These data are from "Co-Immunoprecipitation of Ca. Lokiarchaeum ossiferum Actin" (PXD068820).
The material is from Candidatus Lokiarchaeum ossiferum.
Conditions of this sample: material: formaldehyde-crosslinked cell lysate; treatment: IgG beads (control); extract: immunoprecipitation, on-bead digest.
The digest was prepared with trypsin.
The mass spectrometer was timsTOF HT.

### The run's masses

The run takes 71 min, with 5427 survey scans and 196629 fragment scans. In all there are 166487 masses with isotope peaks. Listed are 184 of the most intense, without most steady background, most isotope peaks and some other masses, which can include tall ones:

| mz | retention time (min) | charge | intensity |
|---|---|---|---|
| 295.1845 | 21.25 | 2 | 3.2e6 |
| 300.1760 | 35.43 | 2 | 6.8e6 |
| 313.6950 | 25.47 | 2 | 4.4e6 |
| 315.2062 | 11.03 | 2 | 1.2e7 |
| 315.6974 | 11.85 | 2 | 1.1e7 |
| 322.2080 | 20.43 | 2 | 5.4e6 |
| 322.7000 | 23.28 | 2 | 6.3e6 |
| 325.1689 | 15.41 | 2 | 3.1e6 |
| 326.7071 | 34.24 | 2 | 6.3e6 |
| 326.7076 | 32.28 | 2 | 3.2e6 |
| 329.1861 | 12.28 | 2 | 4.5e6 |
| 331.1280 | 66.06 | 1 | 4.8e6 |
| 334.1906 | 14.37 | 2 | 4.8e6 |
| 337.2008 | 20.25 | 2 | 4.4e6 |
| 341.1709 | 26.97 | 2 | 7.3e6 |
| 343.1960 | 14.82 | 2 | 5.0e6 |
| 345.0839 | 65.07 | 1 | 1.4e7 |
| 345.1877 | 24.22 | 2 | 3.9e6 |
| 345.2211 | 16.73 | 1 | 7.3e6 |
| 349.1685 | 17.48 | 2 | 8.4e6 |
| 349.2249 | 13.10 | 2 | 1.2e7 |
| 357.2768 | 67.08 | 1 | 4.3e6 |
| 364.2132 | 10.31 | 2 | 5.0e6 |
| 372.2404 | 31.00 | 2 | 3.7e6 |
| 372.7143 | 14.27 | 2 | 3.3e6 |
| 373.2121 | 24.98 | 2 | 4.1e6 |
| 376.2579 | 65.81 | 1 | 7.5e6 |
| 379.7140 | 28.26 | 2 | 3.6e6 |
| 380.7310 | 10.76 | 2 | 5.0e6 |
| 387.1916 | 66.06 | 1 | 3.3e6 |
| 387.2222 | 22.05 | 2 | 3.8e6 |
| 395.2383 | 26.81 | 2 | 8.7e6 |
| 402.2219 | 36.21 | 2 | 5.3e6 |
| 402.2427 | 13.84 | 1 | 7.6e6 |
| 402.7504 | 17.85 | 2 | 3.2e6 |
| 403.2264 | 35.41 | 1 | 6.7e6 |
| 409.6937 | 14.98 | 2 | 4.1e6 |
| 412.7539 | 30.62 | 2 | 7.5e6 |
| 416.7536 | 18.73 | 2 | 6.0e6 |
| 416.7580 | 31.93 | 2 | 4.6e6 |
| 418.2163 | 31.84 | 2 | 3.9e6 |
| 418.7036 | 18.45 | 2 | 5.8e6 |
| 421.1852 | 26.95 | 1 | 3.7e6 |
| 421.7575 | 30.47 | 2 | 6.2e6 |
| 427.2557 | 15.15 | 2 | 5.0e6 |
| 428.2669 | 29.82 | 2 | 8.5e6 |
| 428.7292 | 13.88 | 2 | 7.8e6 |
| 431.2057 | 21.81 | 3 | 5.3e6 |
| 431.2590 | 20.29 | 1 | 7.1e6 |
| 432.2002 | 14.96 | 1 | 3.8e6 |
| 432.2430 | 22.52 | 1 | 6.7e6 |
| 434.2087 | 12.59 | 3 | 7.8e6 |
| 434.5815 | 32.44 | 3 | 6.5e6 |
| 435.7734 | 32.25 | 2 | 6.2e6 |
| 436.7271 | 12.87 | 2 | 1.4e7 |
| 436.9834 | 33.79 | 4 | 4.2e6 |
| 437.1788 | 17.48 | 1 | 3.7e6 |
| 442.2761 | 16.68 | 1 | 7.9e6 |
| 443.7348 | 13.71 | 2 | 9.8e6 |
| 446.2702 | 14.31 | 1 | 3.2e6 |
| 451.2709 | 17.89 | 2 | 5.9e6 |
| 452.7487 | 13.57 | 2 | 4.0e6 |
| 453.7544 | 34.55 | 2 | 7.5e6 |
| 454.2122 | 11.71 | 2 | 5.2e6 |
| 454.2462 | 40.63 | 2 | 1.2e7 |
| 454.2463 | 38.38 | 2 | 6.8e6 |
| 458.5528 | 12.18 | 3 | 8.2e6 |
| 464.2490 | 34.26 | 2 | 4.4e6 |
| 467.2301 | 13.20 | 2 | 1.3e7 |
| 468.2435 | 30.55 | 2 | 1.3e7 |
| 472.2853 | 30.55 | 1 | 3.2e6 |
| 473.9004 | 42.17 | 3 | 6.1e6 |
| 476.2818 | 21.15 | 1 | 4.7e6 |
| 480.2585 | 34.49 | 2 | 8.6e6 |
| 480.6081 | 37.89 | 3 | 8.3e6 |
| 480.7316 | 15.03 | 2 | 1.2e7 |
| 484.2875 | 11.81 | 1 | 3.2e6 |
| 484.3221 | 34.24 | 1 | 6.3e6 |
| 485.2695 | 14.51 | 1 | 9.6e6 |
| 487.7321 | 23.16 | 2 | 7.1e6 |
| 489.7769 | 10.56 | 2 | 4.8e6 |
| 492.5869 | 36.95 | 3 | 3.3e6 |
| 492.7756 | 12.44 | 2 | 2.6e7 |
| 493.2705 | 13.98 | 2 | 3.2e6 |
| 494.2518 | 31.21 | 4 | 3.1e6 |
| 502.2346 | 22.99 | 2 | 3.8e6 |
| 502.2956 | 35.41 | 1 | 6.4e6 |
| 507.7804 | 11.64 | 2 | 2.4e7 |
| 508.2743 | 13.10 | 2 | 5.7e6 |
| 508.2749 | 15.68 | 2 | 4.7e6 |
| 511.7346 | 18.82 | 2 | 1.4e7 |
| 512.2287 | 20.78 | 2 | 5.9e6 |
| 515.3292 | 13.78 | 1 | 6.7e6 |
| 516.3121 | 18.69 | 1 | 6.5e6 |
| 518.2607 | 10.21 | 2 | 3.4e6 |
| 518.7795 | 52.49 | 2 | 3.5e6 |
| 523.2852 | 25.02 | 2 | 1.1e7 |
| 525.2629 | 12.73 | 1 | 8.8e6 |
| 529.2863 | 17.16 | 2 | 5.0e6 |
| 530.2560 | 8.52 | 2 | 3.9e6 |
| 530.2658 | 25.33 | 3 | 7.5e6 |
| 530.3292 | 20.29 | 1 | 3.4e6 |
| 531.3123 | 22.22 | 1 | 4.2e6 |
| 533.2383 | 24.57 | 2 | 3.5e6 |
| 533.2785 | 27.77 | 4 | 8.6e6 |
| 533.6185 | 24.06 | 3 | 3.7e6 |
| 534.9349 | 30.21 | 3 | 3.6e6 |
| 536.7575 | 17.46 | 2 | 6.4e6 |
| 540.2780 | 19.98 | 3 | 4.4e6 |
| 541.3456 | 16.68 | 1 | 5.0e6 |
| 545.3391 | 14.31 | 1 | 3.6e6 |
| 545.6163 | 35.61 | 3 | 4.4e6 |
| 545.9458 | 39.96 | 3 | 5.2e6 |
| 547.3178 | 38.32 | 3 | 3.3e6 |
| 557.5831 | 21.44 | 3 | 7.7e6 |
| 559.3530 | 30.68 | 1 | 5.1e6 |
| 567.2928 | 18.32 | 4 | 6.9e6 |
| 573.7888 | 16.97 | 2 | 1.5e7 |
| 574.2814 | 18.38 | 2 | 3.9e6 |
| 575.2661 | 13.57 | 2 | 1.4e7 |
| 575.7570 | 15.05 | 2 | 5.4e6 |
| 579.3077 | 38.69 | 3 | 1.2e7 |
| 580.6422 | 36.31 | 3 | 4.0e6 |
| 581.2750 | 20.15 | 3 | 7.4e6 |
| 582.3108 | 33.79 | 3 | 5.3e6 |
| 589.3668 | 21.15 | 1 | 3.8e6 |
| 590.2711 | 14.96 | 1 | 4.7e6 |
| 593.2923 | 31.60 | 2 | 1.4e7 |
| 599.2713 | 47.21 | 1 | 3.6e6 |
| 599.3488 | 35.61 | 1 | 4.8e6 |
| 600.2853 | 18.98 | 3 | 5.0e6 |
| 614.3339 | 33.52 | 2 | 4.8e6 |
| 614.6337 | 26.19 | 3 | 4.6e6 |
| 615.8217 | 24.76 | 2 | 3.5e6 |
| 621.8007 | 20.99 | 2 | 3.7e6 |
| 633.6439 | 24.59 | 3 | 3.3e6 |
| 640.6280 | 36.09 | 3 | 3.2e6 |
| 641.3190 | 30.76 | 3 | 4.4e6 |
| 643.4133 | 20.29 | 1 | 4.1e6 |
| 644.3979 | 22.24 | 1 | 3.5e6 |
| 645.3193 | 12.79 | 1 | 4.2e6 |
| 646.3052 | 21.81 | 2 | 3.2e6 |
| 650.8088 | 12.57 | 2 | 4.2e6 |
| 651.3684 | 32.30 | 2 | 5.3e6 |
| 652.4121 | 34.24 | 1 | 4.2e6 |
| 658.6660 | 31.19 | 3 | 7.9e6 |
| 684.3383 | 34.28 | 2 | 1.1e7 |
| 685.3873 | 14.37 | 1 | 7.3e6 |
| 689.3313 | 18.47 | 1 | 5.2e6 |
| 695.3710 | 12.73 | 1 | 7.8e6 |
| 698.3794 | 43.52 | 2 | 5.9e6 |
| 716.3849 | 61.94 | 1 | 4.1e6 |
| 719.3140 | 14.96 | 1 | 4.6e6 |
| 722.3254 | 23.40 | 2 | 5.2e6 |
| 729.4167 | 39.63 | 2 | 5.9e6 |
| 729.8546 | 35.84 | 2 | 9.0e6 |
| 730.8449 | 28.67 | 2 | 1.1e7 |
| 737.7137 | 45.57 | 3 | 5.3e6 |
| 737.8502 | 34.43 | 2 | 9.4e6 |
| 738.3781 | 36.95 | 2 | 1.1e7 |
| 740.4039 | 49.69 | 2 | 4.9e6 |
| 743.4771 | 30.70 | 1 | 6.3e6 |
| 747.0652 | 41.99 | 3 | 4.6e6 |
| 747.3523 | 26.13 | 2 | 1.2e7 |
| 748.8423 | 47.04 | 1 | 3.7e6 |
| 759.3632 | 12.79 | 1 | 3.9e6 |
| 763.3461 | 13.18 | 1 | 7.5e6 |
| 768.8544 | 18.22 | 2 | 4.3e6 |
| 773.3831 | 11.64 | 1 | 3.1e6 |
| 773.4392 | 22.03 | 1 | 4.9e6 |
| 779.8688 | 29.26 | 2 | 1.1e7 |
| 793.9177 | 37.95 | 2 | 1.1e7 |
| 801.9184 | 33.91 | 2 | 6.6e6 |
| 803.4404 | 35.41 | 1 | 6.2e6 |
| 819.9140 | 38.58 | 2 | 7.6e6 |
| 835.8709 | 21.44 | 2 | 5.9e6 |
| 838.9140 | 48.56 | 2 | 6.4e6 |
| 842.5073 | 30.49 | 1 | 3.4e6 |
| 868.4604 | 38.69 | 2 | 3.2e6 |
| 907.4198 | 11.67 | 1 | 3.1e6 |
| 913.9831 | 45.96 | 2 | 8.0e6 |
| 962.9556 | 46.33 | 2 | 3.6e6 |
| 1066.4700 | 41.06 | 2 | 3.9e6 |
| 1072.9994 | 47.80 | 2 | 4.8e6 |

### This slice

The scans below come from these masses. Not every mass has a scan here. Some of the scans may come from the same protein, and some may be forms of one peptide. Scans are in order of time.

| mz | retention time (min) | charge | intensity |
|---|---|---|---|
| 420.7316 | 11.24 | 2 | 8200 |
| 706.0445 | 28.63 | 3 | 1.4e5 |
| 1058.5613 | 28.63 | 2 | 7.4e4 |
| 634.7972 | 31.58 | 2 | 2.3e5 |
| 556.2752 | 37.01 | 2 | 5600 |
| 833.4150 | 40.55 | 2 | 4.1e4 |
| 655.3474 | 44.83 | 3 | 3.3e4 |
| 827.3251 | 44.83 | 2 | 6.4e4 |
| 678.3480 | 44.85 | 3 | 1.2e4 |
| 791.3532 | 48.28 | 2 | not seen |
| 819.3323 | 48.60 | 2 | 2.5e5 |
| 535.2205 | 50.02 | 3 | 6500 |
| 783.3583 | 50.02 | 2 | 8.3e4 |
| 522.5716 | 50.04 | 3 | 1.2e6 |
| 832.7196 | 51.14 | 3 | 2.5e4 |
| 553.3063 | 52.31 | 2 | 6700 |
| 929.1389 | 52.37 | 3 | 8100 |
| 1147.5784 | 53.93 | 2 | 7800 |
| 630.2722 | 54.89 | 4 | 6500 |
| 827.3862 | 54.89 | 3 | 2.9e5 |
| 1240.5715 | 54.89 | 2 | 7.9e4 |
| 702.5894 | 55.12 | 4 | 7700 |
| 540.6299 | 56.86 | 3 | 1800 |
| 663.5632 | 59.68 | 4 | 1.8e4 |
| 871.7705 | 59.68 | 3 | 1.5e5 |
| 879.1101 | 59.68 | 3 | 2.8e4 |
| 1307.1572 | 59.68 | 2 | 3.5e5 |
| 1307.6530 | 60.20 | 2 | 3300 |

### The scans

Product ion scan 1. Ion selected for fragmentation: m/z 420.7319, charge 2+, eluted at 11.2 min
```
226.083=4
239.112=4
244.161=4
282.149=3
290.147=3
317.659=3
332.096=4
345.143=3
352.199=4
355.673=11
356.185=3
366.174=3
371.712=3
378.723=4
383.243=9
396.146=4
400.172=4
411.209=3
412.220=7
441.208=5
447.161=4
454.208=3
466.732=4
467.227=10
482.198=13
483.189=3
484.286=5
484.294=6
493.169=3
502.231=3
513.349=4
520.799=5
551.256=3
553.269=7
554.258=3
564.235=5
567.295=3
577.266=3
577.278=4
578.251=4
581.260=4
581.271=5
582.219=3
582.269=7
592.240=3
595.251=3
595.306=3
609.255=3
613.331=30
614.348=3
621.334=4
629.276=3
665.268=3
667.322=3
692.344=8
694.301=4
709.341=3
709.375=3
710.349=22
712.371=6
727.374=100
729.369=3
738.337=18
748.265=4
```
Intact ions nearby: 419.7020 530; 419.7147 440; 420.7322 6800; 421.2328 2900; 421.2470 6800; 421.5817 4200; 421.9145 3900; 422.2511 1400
Top candidate: INETHVK (probable, 95%)
From: Phosphoglucomutase/phosphomannomutase (NEF87_004644, A0ABY6I0Y3)
Ion assignments:
727.374 → y(6)
613.331 → y(5)
710.349 → y(6)-NH3
482.198 → int NETH
355.673 → y(6)-NH3 2+
467.227 → int ETHV
383.243 → y(3)
412.220 → precursor-NH3 2+
484.286 → y(4)
239.112 → int TH
578.251 → b(5)-NH3
577.278 → b(5)-H2O
345.143 → int NET
709.375 → y(6)-H2O

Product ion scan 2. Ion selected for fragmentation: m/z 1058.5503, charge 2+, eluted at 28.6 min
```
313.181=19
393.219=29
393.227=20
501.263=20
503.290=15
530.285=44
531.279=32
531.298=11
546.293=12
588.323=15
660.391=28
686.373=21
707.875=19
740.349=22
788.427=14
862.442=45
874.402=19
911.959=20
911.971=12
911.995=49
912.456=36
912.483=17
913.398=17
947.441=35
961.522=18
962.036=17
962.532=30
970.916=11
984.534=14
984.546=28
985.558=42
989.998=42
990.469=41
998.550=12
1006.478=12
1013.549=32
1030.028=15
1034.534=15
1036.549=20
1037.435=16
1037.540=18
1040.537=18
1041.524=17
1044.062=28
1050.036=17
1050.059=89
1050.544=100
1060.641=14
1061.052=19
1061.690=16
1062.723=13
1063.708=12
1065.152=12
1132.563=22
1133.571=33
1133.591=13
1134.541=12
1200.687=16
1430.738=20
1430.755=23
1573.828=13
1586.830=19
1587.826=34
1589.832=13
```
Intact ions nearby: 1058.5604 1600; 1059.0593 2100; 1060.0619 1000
Top candidate: GHVVHGVC[+57.0215]TGKPVEIGGSLGR (confident, 99%)
From: Glutamate dehydrogenase (NEF87_004432, A0ABY6HZ48)
Ion assignments:
911.995 → y(18) 2+
862.442 → y(17) 2+
530.285 → b(5)
947.441 → b(9)
1587.826 → y(16) M+1
984.546 → y(10)
1132.563 → b(11)
686.373 → b(7)
393.227 → b(4)
1430.738 → y(14)
1586.830 → y(16)
961.522 → y(19) 2+
1050.036 → precursor-NH3 2+
1030.028 → y(20) 2+
788.427 → y(8)
546.293 → y(6)

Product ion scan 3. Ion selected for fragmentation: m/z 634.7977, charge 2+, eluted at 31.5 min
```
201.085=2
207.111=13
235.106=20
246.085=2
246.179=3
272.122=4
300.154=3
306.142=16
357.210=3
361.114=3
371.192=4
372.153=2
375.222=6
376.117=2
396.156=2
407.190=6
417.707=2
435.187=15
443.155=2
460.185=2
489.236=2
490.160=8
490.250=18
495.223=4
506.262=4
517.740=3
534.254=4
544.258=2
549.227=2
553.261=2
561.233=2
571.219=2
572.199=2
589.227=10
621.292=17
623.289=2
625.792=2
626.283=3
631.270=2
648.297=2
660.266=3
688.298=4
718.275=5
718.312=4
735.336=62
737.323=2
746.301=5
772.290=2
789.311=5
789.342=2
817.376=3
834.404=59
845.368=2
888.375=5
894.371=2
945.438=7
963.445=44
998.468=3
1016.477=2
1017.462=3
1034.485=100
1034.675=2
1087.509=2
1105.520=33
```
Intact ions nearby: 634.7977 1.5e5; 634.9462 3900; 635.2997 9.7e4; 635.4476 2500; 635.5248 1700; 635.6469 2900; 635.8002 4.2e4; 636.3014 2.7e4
Top candidate: YAAEVNMDEVK (confident, 99%)
From: Glutamate dehydrogenase (NEF87_004432, A0ABY6HZ48)
Ion assignments:
1034.485 → y(9)
735.336 → y(6)
834.404 → y(7)
963.445 → y(8)
1105.520 → y(10)
235.106 → b(2)
490.250 → y(4)
621.292 → y(5)
306.142 → b(3)
435.187 → b(4)
207.111 → a(2)
490.160 → int NMDE
945.438 → y(8)-H2O
375.222 → y(3)
407.190 → a(4)
534.254 → b(5)
718.312 → y(6)-NH3
272.122 → int AAE
506.262 → a(5)
371.192 → int AAEV
300.154 → int AEV
246.179 → y(2)
817.376 → y(7)-NH3
357.210 → y(3)-H2O
517.740 → y(9) 2+
1017.462 → y(9)-NH3
626.283 → precursor-NH3 2+
1016.477 → y(9)-H2O
1087.509 → y(10)-H2O
460.185 → int VNMD
648.297 → b(6)
894.371 → b(8)
417.707 → y(7) 2+
553.261 → y(10) 2+
631.270 → b(6)-NH3
376.117 → int MDE
544.258 → y(10)-H2O 2+
625.792 → precursor-H2O 2+

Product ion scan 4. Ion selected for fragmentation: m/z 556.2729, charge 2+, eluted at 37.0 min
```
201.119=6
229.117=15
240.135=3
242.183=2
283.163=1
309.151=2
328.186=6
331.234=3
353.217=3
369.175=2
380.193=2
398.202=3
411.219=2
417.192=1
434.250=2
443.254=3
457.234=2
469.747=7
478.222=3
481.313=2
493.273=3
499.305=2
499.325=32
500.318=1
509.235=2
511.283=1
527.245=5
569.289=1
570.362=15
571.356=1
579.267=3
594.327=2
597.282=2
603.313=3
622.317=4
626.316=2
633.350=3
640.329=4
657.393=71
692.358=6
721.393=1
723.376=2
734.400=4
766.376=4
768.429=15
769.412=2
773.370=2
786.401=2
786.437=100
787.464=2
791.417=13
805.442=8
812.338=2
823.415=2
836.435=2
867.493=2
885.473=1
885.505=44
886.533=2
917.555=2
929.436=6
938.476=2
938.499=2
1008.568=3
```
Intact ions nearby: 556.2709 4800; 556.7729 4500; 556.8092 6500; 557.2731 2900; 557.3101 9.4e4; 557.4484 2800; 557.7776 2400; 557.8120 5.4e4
Top candidate: [+42.0106]-MFGTC[+57.0215]GIRK (likely, 80%) or another sequence or form (unlikely, 20%)
From: Phosphoglucomutase/phosphomannomutase (NEF87_004644, A0ABY6I0Y3), if the peptide is right
Ion assignments:
791.417 → y(7)
469.747 → y(8) 2+
734.400 → y(6)
633.350 → y(5)

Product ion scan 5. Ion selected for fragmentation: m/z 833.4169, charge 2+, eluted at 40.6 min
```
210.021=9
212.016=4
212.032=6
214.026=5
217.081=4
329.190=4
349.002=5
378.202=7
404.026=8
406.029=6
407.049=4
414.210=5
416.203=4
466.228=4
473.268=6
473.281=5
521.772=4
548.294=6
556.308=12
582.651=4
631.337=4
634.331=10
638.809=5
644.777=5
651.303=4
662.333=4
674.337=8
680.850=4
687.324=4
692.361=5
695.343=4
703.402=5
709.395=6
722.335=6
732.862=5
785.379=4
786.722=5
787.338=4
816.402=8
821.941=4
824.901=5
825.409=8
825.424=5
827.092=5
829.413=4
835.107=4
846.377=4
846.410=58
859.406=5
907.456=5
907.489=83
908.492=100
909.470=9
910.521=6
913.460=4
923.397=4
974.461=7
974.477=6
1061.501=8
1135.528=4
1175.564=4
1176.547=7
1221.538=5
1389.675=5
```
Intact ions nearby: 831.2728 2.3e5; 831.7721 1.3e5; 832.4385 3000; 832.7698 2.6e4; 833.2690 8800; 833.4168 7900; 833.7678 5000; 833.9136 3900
Top candidate: YITLNSQPDGTFPGR (confident, 99%)
From: Phosphoglucomutase/phosphomannomutase (NEF87_004644, A0ABY6I0Y3)
Ion assignments:
846.410 → y(8)
634.331 → y(6)
1061.501 → y(10)
825.409 → precursor-NH3 2+ M+1
378.202 → b(3)
974.477 → y(9)
824.901 → precursor-NH3 2+
692.361 → b(6)
1389.675 → y(13)
329.190 → y(3)
695.343 → y(13) 2+

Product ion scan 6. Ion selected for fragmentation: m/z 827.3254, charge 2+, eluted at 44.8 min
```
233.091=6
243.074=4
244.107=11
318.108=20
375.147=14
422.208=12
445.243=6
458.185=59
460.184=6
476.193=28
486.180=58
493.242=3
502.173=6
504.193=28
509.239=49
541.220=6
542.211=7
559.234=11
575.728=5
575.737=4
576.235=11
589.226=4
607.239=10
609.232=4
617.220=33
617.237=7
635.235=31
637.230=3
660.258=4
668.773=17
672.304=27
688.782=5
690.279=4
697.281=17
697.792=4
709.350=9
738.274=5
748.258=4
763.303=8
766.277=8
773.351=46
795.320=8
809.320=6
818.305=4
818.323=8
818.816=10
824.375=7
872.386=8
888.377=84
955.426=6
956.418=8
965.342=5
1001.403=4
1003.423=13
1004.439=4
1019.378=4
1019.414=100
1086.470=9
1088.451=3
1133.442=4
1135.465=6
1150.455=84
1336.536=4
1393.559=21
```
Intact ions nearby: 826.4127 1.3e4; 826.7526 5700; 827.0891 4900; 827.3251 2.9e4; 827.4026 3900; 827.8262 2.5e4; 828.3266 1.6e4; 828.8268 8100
Top candidate: EMGWMMDTYSM[+15.9949]QK (confident, 99%)
From: Glutamate dehydrogenase (NEF87_004432, A0ABY6HZ48)
Ion assignments:
1019.414 → y(8)
1150.455 → y(9)
888.377 → y(7)
486.180 → b(4)-H2O
509.239 → y(4)
773.351 → y(6)
617.220 → b(5)-H2O
635.235 → b(5)
476.193 → a(4)
504.193 → b(4)
672.304 → y(5)
1393.559 → y(11)
318.108 → b(3)
668.773 → y(10) 2+
697.281 → y(11) 2+
375.147 → int MGW
422.208 → y(3)
244.107 → int GW
607.239 → a(5)
818.816 → precursor-NH3 2+
709.350 → y(6)-CH4SO
818.323 → precursor-H2O 2+
766.277 → b(6)
824.375 → y(7)-CH4SO
955.426 → y(8)-CH4SO
233.091 → a(2)
445.243 → y(4)-CH4SO
738.274 → a(6)
660.258 → y(10)-NH3 2+
575.737 → y(9) 2+
1001.403 → y(8)-H2O
1336.536 → y(10)
1133.442 → y(9)-NH3
748.258 → b(6)-H2O

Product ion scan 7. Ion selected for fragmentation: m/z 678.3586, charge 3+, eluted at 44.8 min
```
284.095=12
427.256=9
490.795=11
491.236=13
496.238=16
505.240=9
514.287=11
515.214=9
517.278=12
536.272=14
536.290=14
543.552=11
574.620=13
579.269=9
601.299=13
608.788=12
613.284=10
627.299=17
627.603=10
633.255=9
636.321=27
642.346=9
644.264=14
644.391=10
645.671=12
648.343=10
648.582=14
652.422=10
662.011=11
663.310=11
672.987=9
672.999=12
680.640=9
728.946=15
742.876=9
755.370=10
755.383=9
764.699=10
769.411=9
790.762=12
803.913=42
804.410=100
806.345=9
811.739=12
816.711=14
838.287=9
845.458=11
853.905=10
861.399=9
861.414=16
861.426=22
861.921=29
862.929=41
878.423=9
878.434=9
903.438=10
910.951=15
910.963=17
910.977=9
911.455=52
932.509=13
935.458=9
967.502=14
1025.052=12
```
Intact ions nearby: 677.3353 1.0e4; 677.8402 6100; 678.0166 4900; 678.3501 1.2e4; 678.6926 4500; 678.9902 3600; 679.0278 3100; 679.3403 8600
Top candidate: VLVDPGNGSGSHIGPMLLNR (probable, 85%) or another sequence or form (unlikely, 15%)
From: Phosphoglucomutase/phosphomannomutase (NEF87_004644, A0ABY6I0Y3)
Ion assignments:
803.913 → y(16) 2+
861.921 → y(17) 2+ M+1
861.426 → y(17) 2+
910.963 → y(18) 2+
967.502 → y(19) 2+
574.620 → y(17) 3+
755.383 → y(15) 2+
427.256 → b(4)
878.434 → b(10)-H2O

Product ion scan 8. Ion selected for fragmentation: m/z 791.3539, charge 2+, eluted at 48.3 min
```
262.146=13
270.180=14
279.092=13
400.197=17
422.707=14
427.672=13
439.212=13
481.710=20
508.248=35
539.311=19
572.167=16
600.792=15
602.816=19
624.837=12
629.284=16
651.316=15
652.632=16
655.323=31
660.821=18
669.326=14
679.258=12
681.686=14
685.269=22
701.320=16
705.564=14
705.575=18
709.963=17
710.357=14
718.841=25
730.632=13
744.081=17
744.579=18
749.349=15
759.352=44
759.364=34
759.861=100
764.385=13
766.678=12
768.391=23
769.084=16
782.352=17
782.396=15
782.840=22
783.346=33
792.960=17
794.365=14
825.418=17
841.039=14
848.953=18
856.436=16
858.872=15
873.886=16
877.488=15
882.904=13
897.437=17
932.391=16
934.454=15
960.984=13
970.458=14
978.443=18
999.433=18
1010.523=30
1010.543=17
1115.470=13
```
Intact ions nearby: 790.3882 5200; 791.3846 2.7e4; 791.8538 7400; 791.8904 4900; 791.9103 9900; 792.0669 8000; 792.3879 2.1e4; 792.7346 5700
Top candidate: M[+15.9949]DDGHLEIFEGFR (confident, 99%)
From: Glutamate dehydrogenase (NEF87_004432, A0ABY6HZ48)
Ion assignments:
759.352 → precursor-CH4SO 2+
508.248 → y(4)
783.346 → precursor-NH3 2+ M+1
655.323 → y(5)
1010.523 → y(8)
768.391 → y(6)
782.840 → precursor-NH3 2+
685.269 → b(6)
602.816 → y(10) 2+
897.437 → y(7)
782.352 → precursor-H2O 2+
572.167 → b(5)
651.316 → y(11)-H2O 2+

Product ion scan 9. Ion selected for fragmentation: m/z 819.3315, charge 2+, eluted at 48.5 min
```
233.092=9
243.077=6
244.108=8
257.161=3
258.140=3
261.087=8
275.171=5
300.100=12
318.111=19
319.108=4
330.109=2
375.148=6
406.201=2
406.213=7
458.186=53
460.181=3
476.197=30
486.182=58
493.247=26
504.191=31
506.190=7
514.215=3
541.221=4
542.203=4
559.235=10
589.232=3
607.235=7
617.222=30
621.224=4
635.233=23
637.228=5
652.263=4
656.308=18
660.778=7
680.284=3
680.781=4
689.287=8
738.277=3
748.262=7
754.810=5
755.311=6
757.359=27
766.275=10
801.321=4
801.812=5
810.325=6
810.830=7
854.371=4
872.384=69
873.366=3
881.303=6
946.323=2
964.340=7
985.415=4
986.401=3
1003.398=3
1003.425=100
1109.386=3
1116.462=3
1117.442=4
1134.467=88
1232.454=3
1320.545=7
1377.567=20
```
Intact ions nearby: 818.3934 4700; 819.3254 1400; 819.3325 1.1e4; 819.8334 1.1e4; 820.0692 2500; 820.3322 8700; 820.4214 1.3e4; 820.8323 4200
Relative to scan 6, this peptide measures about 15.99 Da lighter. Shared peaks include that scan's b(3), b(4), b(5) and b(6). Moved by the same mass: that scan's y(3) to 406.213, y(4) to 493.247, y(5) to 656.308, y(6) to 757.359, y(7) to 872.384.
Top candidate: EMGWMMDTYSMQK (confident, 99%)
From: Glutamate dehydrogenase (NEF87_004432, A0ABY6HZ48)
Ion assignments:
1003.425 → y(8)
1134.467 → y(9)
872.384 → y(7)
486.182 → b(4)-H2O
504.191 → b(4)
476.197 → a(4)
617.222 → b(5)-H2O
757.359 → y(6)
493.247 → y(4)
635.233 → b(5)
1377.567 → y(11)
318.111 → b(3)
656.308 → y(5)
300.100 → b(3)-H2O
766.275 → b(6)
233.092 → a(2)
689.287 → y(11) 2+
244.108 → int GW
406.213 → y(3)
1320.545 → y(10)
810.830 → precursor-H2O 2+ M+1
506.190 → int MGWM
748.262 → b(6)-H2O
607.235 → a(5)
660.778 → y(10) 2+
964.340 → b(8)-H2O
375.148 → int MGW
810.325 → precursor-H2O 2+
243.077 → b(2)-H2O
755.311 → y(12) 2+ M+1
881.303 → b(7)
754.810 → y(12) 2+
275.171 → y(2)
652.263 → y(10)-NH3 2+
985.415 → y(8)-H2O
1117.442 → y(9)-NH3
680.781 → y(11)-NH3 2+
854.371 → y(7)-H2O
1116.462 → y(9)-H2O
986.401 → y(8)-NH3
257.161 → y(2)-H2O
1232.454 → b(10)
738.277 → a(6)
680.284 → y(11)-H2O 2+

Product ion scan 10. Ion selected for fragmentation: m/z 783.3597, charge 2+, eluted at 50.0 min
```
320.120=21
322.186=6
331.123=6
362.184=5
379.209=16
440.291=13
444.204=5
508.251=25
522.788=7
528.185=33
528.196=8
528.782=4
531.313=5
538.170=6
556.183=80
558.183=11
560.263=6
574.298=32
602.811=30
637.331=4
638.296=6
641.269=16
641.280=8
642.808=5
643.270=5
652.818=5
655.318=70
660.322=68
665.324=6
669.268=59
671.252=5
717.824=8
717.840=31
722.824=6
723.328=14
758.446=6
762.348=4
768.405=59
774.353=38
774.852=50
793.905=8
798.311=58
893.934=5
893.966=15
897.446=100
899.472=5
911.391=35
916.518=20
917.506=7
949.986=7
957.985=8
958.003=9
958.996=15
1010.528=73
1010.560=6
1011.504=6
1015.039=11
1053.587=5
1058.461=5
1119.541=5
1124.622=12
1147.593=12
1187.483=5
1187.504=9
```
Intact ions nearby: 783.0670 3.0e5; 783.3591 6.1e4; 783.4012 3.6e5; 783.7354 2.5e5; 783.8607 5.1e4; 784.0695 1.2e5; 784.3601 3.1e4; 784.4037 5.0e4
Compared with scan 8, this peptide measures about 15.99 Da lighter. The peaks in common include scan 8's y(4), y(5), y(6), y(7), y(8) and y(10) 2+. Shifted by that mass: scan 8's b(5) to 556.183, b(6) to 669.268.
Top candidate: MDDGHLEIFEGFR (confident, 99%)
From: Glutamate dehydrogenase (NEF87_004432, A0ABY6HZ48)
Ion assignments:
897.446 → y(7)
556.183 → b(5)
1010.528 → y(8)
655.318 → y(5)
660.322 → y(11) 2+
669.268 → b(6)
768.405 → y(6)
798.311 → b(7)
774.852 → precursor-NH3 2+
774.353 → precursor-H2O 2+
911.391 → b(8)
528.185 → a(5)
574.298 → y(9) 2+
717.840 → y(12) 2+
602.811 → y(10) 2+
508.251 → y(4)
379.209 → y(3)
641.269 → a(6)
1147.593 → y(9)
1187.504 → b(10)
638.296 → y(5)-NH3
538.170 → b(5)-H2O
322.186 → y(2)
1058.461 → b(9)
362.184 → y(3)-NH3

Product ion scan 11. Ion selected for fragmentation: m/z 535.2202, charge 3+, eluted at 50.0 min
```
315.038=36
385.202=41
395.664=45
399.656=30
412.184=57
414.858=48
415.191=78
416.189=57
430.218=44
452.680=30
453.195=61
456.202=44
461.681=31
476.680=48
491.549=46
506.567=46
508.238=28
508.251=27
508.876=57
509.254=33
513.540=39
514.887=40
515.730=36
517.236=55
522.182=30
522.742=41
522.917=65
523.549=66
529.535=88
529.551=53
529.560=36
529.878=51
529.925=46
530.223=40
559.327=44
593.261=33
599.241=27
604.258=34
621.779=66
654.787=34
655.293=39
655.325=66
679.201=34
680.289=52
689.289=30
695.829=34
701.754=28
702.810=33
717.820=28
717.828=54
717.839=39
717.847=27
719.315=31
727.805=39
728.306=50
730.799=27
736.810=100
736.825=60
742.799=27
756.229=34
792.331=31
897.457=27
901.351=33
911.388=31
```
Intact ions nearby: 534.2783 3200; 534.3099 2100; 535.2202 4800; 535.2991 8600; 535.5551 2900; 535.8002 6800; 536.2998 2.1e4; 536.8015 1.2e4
Top candidate: unknown

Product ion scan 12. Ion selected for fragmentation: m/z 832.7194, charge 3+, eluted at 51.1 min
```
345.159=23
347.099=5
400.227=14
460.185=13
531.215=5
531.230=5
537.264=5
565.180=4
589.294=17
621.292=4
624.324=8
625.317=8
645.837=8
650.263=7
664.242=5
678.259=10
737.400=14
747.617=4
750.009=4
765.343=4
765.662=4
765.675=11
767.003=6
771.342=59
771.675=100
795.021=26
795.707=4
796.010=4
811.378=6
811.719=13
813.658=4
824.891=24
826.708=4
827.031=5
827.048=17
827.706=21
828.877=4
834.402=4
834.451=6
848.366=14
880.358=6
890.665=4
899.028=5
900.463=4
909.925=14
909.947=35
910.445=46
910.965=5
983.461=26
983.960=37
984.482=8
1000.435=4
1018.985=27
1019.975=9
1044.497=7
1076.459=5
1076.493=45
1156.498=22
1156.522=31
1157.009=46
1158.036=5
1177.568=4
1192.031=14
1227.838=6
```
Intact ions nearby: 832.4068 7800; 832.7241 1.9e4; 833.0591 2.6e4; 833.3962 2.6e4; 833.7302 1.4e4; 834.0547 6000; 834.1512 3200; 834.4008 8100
Top candidate: IAC[+57.0215]DAM[+15.9949]GINEDIYNYLSHPQR (confident, 99%)
From: Glutamate dehydrogenase (NEF87_004432, A0ABY6HZ48)
Ion assignments:
771.675 → y(19) 3+ M+1
771.342 → y(19) 3+
910.445 → y(15) 2+ M+1
1157.009 → y(19) 2+ M+1
1076.493 → y(18) 2+
983.960 → y(16) 2+ M+1
909.947 → y(15) 2+
1018.985 → y(17) 2+
983.461 → y(16) 2+
795.021 → y(20) 3+
824.891 → y(13) 2+
345.159 → b(3)
1156.498 → y(19) 2+
589.294 → y(9) 2+
1192.031 → y(20) 2+
848.366 → b(8)
737.400 → y(6)
400.227 → y(3)
811.719 → precursor-CH4SO 3+ M+1
460.185 → b(4)
678.259 → b(6)
624.324 → y(5)
645.837 → y(10) 2+
1044.497 → y(18)-CH4SO 2+
650.263 → a(6)
811.378 → precursor-CH4SO 3+
827.031 → precursor-NH3 3+
531.230 → b(5)
1177.568 → y(9)
826.708 → precursor-H2O 3+
900.463 → y(7)

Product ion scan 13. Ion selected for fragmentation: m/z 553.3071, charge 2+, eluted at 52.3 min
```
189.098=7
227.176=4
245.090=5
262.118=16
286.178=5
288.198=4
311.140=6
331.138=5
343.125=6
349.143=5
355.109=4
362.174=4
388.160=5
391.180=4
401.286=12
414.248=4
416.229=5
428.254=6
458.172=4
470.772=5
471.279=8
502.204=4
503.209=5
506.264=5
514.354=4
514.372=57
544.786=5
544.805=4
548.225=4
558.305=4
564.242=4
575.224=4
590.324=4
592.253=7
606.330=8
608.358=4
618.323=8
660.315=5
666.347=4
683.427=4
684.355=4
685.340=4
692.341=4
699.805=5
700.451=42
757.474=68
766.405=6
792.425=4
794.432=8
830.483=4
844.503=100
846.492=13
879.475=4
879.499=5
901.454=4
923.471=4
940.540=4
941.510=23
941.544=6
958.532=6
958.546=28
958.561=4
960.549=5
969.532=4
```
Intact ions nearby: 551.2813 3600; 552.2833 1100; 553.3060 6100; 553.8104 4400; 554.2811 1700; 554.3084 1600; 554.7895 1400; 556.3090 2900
Top candidate: FNSGWILIR (confident, 99%)
From: Phosphoglucomutase/phosphomannomutase (NEF87_004644, A0ABY6I0Y3)
Ion assignments:
844.503 → y(7)
757.474 → y(6)
514.372 → y(4)
700.451 → y(5)
958.546 → y(8)
941.510 → y(8)-NH3
262.118 → b(2)
401.286 → y(3)
592.253 → b(5)
388.160 → b(4)-H2O
470.772 → y(8)-H2O 2+
331.138 → b(3)-H2O
245.090 → b(2)-NH3
414.248 → y(7)-NH3 2+
940.540 → y(8)-H2O
227.176 → int IL
683.427 → y(5)-NH3
575.224 → b(5)-NH3
544.805 → precursor-NH3 2+
288.198 → y(2)

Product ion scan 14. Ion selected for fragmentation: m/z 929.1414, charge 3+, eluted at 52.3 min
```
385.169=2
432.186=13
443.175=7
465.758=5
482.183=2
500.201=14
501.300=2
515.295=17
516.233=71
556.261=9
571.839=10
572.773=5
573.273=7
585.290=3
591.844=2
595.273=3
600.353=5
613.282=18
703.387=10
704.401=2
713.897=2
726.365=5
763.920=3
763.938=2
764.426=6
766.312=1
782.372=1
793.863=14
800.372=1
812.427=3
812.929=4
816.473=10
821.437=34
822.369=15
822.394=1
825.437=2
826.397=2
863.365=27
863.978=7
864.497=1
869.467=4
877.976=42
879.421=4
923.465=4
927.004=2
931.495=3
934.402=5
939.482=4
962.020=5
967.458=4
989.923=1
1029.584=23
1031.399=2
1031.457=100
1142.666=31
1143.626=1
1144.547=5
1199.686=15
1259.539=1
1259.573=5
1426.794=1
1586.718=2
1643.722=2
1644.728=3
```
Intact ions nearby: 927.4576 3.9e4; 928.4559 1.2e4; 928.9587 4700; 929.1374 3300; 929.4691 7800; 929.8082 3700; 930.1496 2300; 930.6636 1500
Top candidate: RFTANIINVIGPETDIPAPDM[+15.9949]NTGGR (probable, 90%)
From: Glutamate dehydrogenase (NEF87_004432, A0ABY6HZ48)
Ion assignments:
1031.457 → y(10)
516.233 → y(10) 2+
877.976 → b(16) 2+
821.437 → b(15) 2+
1142.666 → b(10)
863.365 → y(8)
1029.584 → b(9)
515.295 → b(9) 2+
1199.686 → b(11)
822.369 → y(16) 2+
793.863 → y(15) 2+
432.186 → y(8) 2+
571.839 → b(10) 2+
816.473 → b(7)
703.387 → b(6)
556.261 → int PETDI
573.273 → b(5)-NH3
443.175 → int PETD
934.402 → y(9)
600.353 → b(11) 2+
962.020 → b(18) 2+
572.773 → y(11) 2+
1144.547 → y(11)
1259.573 → y(12)
465.758 → b(8) 2+
812.929 → b(15)-NH3 2+
967.458 → y(10)-CH4SO
869.467 → b(16)-NH3 2+
923.465 → precursor-NH3 3+
812.427 → b(15)-H2O 2+
763.920 → b(14) 2+
1644.728 → y(16) M+1
1643.722 → y(16)
591.844 → b(11)-NH3 2+
1586.718 → y(15)
704.401 → b(13)-H2O 2+
385.169 → int GPET
766.312 → y(7)

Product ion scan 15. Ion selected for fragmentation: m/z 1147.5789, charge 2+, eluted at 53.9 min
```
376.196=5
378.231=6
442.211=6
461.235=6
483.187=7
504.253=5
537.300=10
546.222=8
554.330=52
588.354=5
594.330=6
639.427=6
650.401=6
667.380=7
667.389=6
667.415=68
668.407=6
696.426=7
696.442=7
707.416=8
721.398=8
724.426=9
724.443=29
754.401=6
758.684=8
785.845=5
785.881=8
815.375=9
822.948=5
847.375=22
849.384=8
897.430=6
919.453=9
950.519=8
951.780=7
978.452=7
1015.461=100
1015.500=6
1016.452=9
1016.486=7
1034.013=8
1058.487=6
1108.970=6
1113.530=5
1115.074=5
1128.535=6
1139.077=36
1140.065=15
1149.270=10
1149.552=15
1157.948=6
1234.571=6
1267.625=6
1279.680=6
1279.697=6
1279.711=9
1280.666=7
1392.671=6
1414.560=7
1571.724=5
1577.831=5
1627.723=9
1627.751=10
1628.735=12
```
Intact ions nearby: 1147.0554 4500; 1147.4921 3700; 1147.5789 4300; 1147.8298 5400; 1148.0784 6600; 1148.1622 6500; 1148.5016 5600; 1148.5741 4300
Top candidate: NIINVIGPETDIPAPDMNTGGR (probable, 90%)
From: Glutamate dehydrogenase (NEF87_004432, A0ABY6HZ48)
Ion assignments:
1015.461 → y(10)
667.415 → b(6)
554.330 → b(5)
1139.077 → precursor-NH3 2+
724.443 → b(7)
847.375 → y(8)
1627.751 → y(16)
537.300 → b(5)-NH3
1034.013 → y(20) 2+
950.519 → b(9)
707.416 → b(7)-NH3
696.442 → a(7)
1279.697 → b(12)
1128.535 → y(11)
504.253 → y(5)

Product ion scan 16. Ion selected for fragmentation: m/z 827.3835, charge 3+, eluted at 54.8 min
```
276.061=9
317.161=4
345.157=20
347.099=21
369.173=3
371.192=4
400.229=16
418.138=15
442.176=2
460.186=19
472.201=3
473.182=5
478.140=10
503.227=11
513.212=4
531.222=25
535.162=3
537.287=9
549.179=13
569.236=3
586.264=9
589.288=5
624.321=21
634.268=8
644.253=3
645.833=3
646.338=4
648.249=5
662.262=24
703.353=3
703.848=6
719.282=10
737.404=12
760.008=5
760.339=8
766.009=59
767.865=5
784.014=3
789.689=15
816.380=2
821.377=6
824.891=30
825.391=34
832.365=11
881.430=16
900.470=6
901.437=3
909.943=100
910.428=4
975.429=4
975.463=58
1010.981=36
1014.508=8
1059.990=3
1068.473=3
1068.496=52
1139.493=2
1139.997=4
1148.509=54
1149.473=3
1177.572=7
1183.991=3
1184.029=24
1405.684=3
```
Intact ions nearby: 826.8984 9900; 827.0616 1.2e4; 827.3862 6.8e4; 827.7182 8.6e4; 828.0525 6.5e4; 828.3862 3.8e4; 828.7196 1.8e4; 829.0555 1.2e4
Against scan 12, the neutral mass is about 16.01 Da lighter. Shared peaks include that scan's y(5), y(6), y(7), y(9), y(9) 2+, y(10) 2+, y(13) 2+ and y(15) 2+. Moved by the same mass, divided by the ion's charge: that scan's b(6) to 662.262, b(8) to 832.365, y(16) 2+ to 975.463, y(17) 2+ to 1010.981, y(18) 2+ to 1068.496.
Top candidate: IAC[+57.0215]DAMGINEDIYNYLSHPQR (confident, 99%)
From: Glutamate dehydrogenase (NEF87_004432, A0ABY6HZ48)
Ion assignments:
909.943 → y(15) 2+
766.009 → y(19) 3+
975.463 → y(16) 2+
1148.509 → y(19) 2+
1068.496 → y(18) 2+
1010.981 → y(17) 2+
825.391 → y(13) 2+ M+1
824.891 → y(13) 2+
531.222 → b(5)
1184.029 → y(20) 2+
662.262 → b(6)
347.099 → int AC[+57.0215]D
624.321 → y(5)
345.157 → b(3)
460.186 → b(4)
881.430 → y(14) 2+
400.229 → y(3)
418.138 → int AC[+57.0215]DA
789.689 → y(20) 3+
737.404 → y(6)
832.365 → b(8)
503.227 → a(5)
719.282 → b(7)
478.140 → int C[+57.0215]DAM
537.287 → y(4)
1014.508 → y(8)
634.268 → a(6)
1177.572 → y(9)
821.377 → precursor-H2O 3+
900.470 → y(7)
589.288 → y(9) 2+
767.865 → y(12) 2+
513.212 → b(5)-H2O
317.161 → a(3)
1139.997 → y(19)-NH3 2+
646.338 → y(10) 2+ M+1
645.833 → y(10) 2+
1059.990 → y(18)-NH3 2+
472.201 → int INED
901.437 → y(15)-NH3 2+
1405.684 → y(11)
703.353 → y(11) 2+
644.253 → b(6)-H2O
442.176 → b(4)-H2O
816.380 → y(13)-NH3 2+
1139.493 → y(19)-H2O 2+

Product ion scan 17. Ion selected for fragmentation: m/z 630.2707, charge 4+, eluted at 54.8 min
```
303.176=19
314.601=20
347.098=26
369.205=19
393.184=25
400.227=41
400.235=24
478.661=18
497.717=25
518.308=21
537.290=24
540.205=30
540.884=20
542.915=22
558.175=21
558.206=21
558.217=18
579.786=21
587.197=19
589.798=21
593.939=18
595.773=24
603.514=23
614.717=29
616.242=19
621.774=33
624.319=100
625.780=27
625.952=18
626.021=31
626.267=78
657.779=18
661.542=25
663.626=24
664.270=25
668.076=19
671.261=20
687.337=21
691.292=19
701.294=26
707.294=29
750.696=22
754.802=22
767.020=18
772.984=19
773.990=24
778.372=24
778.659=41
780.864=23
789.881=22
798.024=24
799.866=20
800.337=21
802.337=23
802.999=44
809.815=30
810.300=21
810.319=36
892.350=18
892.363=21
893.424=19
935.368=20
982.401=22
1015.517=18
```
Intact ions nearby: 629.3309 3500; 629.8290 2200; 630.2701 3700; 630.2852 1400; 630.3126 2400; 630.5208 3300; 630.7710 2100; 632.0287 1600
Top candidate: IAC[+57.0215]DAMGINEDIYNYLSHPQR plus a calcium ion in place of two protons (+37.947 Da), site not determined (possible, 40%) or another sequence or form (possible, 60%)
From: Glutamate dehydrogenase (NEF87_004432, A0ABY6HZ48), if the peptide is right
Ion assignments:
624.319 → y(5)
626.267 → precursor-NH3 4+ M+1
400.227 → y(3)
778.659 → y(19) 3+
626.021 → precursor-NH3 4+
625.780 → precursor-H2O 4+
537.290 → y(4)
802.337 → y(20) 3+
369.205 → y(6) 2+
303.176 → y(2)

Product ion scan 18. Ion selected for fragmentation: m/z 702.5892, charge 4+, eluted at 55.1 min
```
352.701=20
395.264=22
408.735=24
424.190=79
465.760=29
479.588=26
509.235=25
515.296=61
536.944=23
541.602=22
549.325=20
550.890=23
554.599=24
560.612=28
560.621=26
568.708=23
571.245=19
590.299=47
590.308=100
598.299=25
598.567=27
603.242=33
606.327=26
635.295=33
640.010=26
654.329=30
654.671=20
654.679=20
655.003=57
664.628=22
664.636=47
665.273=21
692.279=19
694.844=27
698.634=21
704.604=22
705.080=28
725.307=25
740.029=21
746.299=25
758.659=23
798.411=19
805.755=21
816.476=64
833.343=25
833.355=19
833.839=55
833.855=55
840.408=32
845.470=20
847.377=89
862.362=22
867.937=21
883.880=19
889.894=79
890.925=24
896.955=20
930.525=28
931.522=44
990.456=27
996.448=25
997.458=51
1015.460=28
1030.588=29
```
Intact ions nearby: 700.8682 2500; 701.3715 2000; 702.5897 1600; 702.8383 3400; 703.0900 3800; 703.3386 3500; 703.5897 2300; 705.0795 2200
Top candidate: RFTANIINVIGPETDIPAPDMNTGGR with a calcium ion in place of two protons (+37.947 Da) (unlocalised) (possible, 40%) or another sequence or form (possible, 60%)
From: Glutamate dehydrogenase (NEF87_004432, A0ABY6HZ48), if the peptide is right
Ion assignments:
590.308 → b(5)
847.377 → y(8)
889.894 → y(17) 2+
424.190 → y(8) 2+
816.476 → b(7)
515.296 → b(9) 2+
997.458 → y(10)-H2O
635.295 → y(6)
840.408 → b(15) 2+
465.760 → b(8) 2+
930.525 → b(8)
1015.460 → y(10)
833.343 → y(16) 2+
996.448 → y(19) 2+
408.735 → b(7) 2+
896.955 → b(16) 2+

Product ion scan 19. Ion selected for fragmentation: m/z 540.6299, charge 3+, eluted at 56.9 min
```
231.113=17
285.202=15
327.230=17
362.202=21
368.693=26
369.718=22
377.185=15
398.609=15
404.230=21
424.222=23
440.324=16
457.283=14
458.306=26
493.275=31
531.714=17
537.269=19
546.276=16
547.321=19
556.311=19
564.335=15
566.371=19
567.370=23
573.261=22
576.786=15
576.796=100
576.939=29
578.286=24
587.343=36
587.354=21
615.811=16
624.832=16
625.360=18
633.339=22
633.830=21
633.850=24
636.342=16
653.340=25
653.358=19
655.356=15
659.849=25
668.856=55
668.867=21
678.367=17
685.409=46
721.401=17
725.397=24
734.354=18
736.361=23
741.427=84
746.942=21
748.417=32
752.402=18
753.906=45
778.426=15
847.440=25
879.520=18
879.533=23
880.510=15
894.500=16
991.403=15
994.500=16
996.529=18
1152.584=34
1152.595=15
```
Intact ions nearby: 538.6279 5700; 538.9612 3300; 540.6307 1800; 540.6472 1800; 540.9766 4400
Top candidate: LGLALGTFLDMQGKR (confident, 99%)
From: Phosphoglucomutase/phosphomannomutase (NEF87_004644, A0ABY6I0Y3)
Ion assignments:
576.796 → y(10) 2+
668.856 → y(12) 2+
753.906 → y(14) 2+
1152.584 → y(10)
847.440 → y(7)
659.849 → y(12)-H2O 2+
725.397 → y(13) 2+
424.222 → y(7) 2+
633.339 → y(11) 2+
734.354 → y(6)
624.832 → y(11)-NH3 2+
994.500 → y(8)
285.202 → y(2)-H2O

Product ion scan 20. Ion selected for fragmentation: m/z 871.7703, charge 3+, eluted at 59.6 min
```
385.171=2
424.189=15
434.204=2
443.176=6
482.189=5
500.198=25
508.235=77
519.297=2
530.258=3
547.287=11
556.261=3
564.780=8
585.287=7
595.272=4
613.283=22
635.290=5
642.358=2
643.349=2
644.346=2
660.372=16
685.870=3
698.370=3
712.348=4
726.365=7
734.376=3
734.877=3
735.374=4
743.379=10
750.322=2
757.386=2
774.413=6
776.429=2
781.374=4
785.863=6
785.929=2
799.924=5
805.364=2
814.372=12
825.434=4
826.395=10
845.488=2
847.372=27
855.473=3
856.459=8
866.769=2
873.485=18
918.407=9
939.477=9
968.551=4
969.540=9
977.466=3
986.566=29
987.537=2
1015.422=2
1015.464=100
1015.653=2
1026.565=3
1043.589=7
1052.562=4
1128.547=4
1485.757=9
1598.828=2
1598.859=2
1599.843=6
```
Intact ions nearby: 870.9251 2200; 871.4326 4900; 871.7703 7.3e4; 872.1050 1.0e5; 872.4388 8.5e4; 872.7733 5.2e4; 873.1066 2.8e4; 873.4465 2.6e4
Relative to scan 15, the neutral mass is about 319.15 Da heavier. Recurring here: scan 15's y(8), y(10) and y(11). Moved by the same mass: scan 15's b(5) to 873.485 (b(8) here), b(6) to 986.566 (b(9) here), b(7) to 1043.589 (b(10) here), b(12) to 1598.828 (b(15) here).
Top candidate: FTANIINVIGPETDIPAPDMNTGGR (confident, 99%)
From: Glutamate dehydrogenase (NEF87_004432, A0ABY6HZ48)
Ion assignments:
1015.464 → y(10)
508.235 → y(10) 2+
986.566 → b(9)
847.372 → y(8)
613.283 → y(12)-H2O 2+
873.485 → b(8)
660.372 → b(6)
424.189 → y(8) 2+
814.372 → y(16) 2+
547.287 → b(5)
969.540 → b(9)-NH3
1485.757 → b(14)
918.407 → y(9)
564.780 → y(11) 2+
856.459 → b(8)-NH3
1043.589 → b(10)
774.413 → b(7)
443.176 → int PETD
785.863 → y(15) 2+
635.290 → y(6)
1128.547 → y(11)
968.551 → b(9)-H2O
530.258 → b(5)-NH3
855.473 → b(8)-H2O
1026.565 → b(10)-NH3
556.261 → y(11)-NH3 2+
977.466 → y(19) 2+
750.322 → y(7)
643.349 → b(6)-NH3
757.386 → b(7)-NH3
1598.828 → b(15)
805.364 → y(16)-H2O 2+
642.358 → b(6)-H2O
385.171 → int GPET
845.488 → a(8)
434.204 → b(4)

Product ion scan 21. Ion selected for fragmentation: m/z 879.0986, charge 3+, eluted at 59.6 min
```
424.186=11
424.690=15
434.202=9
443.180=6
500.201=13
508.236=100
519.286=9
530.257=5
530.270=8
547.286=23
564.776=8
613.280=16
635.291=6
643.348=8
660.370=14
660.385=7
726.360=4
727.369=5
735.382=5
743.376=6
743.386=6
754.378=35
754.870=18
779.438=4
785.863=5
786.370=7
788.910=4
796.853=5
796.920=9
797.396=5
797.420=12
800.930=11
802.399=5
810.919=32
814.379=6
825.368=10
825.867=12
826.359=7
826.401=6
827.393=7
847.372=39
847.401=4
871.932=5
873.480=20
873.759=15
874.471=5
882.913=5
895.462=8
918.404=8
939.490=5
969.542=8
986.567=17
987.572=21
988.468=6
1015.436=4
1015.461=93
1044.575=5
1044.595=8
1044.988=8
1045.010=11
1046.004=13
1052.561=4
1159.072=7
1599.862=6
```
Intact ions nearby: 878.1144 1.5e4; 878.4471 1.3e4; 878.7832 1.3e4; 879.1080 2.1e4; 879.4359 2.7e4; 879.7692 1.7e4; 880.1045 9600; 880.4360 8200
Top candidate: FTANIINVIGPETDIPAPDMNTGGR with a sodium ion in place of a proton (+21.982 Da) (unlocalised) (possible, 40%) or another sequence or form (possible, 60%)
From: Glutamate dehydrogenase (NEF87_004432, A0ABY6HZ48), if the peptide is right
Ion assignments:
508.236 → y(10) 2+
1015.461 → y(10)
847.372 → y(8)
547.286 → b(5)
987.572 → b(9) M+1
873.480 → b(8)
986.567 → b(9)
660.370 → b(6)
825.867 → y(16) 2+ M+1
1045.010 → y(20) 2+
424.186 → y(8) 2+
825.368 → y(16) 2+
434.202 → b(4)
969.542 → b(9)-NH3
918.404 → y(9)
564.776 → y(11) 2+
643.348 → b(6)-NH3
635.291 → y(6)
988.468 → y(19) 2+
796.853 → y(15) 2+
530.257 → b(5)-NH3

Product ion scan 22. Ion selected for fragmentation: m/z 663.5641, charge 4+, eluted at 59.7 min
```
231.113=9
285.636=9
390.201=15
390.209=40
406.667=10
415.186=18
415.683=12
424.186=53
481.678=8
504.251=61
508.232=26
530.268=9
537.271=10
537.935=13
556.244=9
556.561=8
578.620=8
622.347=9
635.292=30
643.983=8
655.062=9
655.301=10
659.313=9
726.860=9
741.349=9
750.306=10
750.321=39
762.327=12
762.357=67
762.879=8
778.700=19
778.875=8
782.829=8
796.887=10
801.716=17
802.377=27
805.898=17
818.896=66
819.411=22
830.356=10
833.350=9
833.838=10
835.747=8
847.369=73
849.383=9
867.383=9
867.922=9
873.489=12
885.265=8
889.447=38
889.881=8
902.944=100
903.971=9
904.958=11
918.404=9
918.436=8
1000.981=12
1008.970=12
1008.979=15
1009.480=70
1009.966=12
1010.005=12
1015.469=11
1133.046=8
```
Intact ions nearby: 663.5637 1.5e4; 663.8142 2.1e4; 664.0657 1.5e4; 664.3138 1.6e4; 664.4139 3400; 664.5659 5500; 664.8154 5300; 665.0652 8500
Top candidate: FTANIINVIGPETDIPAPDMNTGGR + a calcium ion in place of two protons (+37.947 Da) (site open) (possible, 40%) or another sequence or form (possible, 60%)
From: Glutamate dehydrogenase (NEF87_004432, A0ABY6HZ48), if the peptide is right
Ion assignments:
847.369 → y(8)
504.251 → y(5)
424.186 → y(8) 2+
390.209 → y(4)
750.321 → y(7)
635.292 → y(6)
508.232 → y(10) 2+
415.186 → y(8)-H2O 2+
873.489 → b(8)
415.683 → y(8)-NH3 2+
1015.469 → y(10)
830.356 → y(8)-NH3
530.268 → b(5)-NH3
833.350 → y(16) 2+
918.404 → y(9)
231.113 → b(2)-H2O
659.313 → precursor-NH3 4+
889.881 → y(17) 2+

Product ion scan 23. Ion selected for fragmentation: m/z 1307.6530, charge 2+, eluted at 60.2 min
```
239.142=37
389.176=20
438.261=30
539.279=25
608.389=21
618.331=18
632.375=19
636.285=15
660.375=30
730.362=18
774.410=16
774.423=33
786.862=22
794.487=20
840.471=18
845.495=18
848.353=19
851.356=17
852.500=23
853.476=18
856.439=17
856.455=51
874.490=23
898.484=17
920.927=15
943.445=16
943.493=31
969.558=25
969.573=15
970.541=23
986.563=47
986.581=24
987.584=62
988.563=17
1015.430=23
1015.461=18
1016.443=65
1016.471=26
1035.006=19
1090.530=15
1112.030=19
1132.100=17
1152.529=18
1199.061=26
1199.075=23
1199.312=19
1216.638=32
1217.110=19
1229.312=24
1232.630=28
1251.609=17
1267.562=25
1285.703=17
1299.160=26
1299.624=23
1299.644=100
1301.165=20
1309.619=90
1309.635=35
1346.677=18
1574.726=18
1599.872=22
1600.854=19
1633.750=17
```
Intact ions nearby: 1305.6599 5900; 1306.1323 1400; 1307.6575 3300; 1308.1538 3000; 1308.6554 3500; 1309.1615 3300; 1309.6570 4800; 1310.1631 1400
Top candidate: FTANIINVIGPETDIPAPDMN[+0.9840]TGGR (unlikely, 25%) or another sequence or form (likely, 75%)
From: Glutamate dehydrogenase (NEF87_004432, A0ABY6HZ48), if the peptide is right
Ion assignments:
1016.443 → y(10)
856.455 → b(8)-NH3
986.563 → b(9)
660.375 → b(6)
848.353 → y(8)
632.375 → a(6)
774.410 → b(7)
920.927 → y(18) 2+
636.285 → y(6)

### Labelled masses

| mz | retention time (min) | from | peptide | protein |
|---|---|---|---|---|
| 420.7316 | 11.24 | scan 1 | INETHVK | Phosphoglucomutase/phosphomannomutase (A0ABY6I0Y3) |
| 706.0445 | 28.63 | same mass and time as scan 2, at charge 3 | GHVVHGVC[+57.0215]TGKPVEIGGSLGR | Glutamate dehydrogenase (A0ABY6HZ48) |
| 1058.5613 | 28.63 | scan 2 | GHVVHGVC[+57.0215]TGKPVEIGGSLGR | Glutamate dehydrogenase (A0ABY6HZ48) |
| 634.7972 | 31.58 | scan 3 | YAAEVNMDEVK | Glutamate dehydrogenase (A0ABY6HZ48) |
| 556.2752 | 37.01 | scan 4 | [+42.0106]-MFGTC[+57.0215]GIRK (uncertain) | Phosphoglucomutase/phosphomannomutase (A0ABY6I0Y3), if the peptide is right |
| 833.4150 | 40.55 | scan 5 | YITLNSQPDGTFPGR | Phosphoglucomutase/phosphomannomutase (A0ABY6I0Y3) |
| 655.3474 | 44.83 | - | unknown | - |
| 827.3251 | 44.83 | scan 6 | EMGWMMDTYSM[+15.9949]QK | Glutamate dehydrogenase (A0ABY6HZ48) |
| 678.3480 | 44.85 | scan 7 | VLVDPGNGSGSHIGPMLLNR | Phosphoglucomutase/phosphomannomutase (A0ABY6I0Y3) |
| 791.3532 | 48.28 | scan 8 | M[+15.9949]DDGHLEIFEGFR | Glutamate dehydrogenase (A0ABY6HZ48) |
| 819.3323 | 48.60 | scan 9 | EMGWMMDTYSMQK | Glutamate dehydrogenase (A0ABY6HZ48) |
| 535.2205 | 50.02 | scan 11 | unknown | - |
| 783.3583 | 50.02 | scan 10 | MDDGHLEIFEGFR | Glutamate dehydrogenase (A0ABY6HZ48) |
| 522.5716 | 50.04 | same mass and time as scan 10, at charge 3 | MDDGHLEIFEGFR | Glutamate dehydrogenase (A0ABY6HZ48) |
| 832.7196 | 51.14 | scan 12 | IAC[+57.0215]DAM[+15.9949]GINEDIYNYLSHPQR | Glutamate dehydrogenase (A0ABY6HZ48) |
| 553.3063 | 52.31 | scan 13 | FNSGWILIR | Phosphoglucomutase/phosphomannomutase (A0ABY6I0Y3) |
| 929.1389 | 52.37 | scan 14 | RFTANIINVIGPETDIPAPDM[+15.9949]NTGGR | Glutamate dehydrogenase (A0ABY6HZ48) |
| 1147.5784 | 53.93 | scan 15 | NIINVIGPETDIPAPDMNTGGR | Glutamate dehydrogenase (A0ABY6HZ48) |
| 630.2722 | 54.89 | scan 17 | IAC[+57.0215]DAMGINEDIYNYLSHPQR with a calcium ion in place of two protons (+37.947 Da) (unlocalised) (only a guess) | Glutamate dehydrogenase (A0ABY6HZ48), if the peptide is right |
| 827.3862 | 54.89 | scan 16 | IAC[+57.0215]DAMGINEDIYNYLSHPQR | Glutamate dehydrogenase (A0ABY6HZ48) |
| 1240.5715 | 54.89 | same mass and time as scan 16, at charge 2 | IAC[+57.0215]DAMGINEDIYNYLSHPQR | Glutamate dehydrogenase (A0ABY6HZ48) |
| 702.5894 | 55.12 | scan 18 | RFTANIINVIGPETDIPAPDMNTGGR and a calcium ion in place of two protons (+37.947 Da), position not fixed by the fragments (only a guess) | Glutamate dehydrogenase (A0ABY6HZ48), if the peptide is right |
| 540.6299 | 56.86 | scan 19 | LGLALGTFLDMQGKR | Phosphoglucomutase/phosphomannomutase (A0ABY6I0Y3) |
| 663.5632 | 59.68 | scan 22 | FTANIINVIGPETDIPAPDMNTGGR + a calcium ion in place of two protons (+37.947 Da) (site open) (only a guess) | Glutamate dehydrogenase (A0ABY6HZ48), if the peptide is right |
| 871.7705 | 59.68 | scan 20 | FTANIINVIGPETDIPAPDMNTGGR | Glutamate dehydrogenase (A0ABY6HZ48) |
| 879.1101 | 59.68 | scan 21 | FTANIINVIGPETDIPAPDMNTGGR with a sodium ion in place of a proton (+21.982 Da) (unlocalised) (only a guess) | Glutamate dehydrogenase (A0ABY6HZ48), if the peptide is right |
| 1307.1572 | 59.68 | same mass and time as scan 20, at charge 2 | FTANIINVIGPETDIPAPDMNTGGR | Glutamate dehydrogenase (A0ABY6HZ48) |
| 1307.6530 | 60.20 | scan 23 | FTANIINVIGPETDIPAPDMN[+0.9840]TGGR (only a guess) | Glutamate dehydrogenase (A0ABY6HZ48), if the peptide is right |

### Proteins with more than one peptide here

- Scans 1, 5, 7, 13 and 19: 5 peptides of Phosphoglucomutase/phosphomannomutase (NEF87_004644, A0ABY6I0Y3). These scans cover residues 29-43, 155-161, 177-196, 201-215 and 431-439 of its 480 residues. Scan 4 may belong here too.
- Scans 2, 3, 6, 8, 9, 10, 12, 14, 15, 16 and 20: 8 peptides of Glutamate dehydrogenase (NEF87_004432, A0ABY6HZ48). These scans cover residues 17-37, 47-59, 75-85 and 127-186 of its 418 residues. Scans 17, 18, 21, 22 and 23 may belong here too.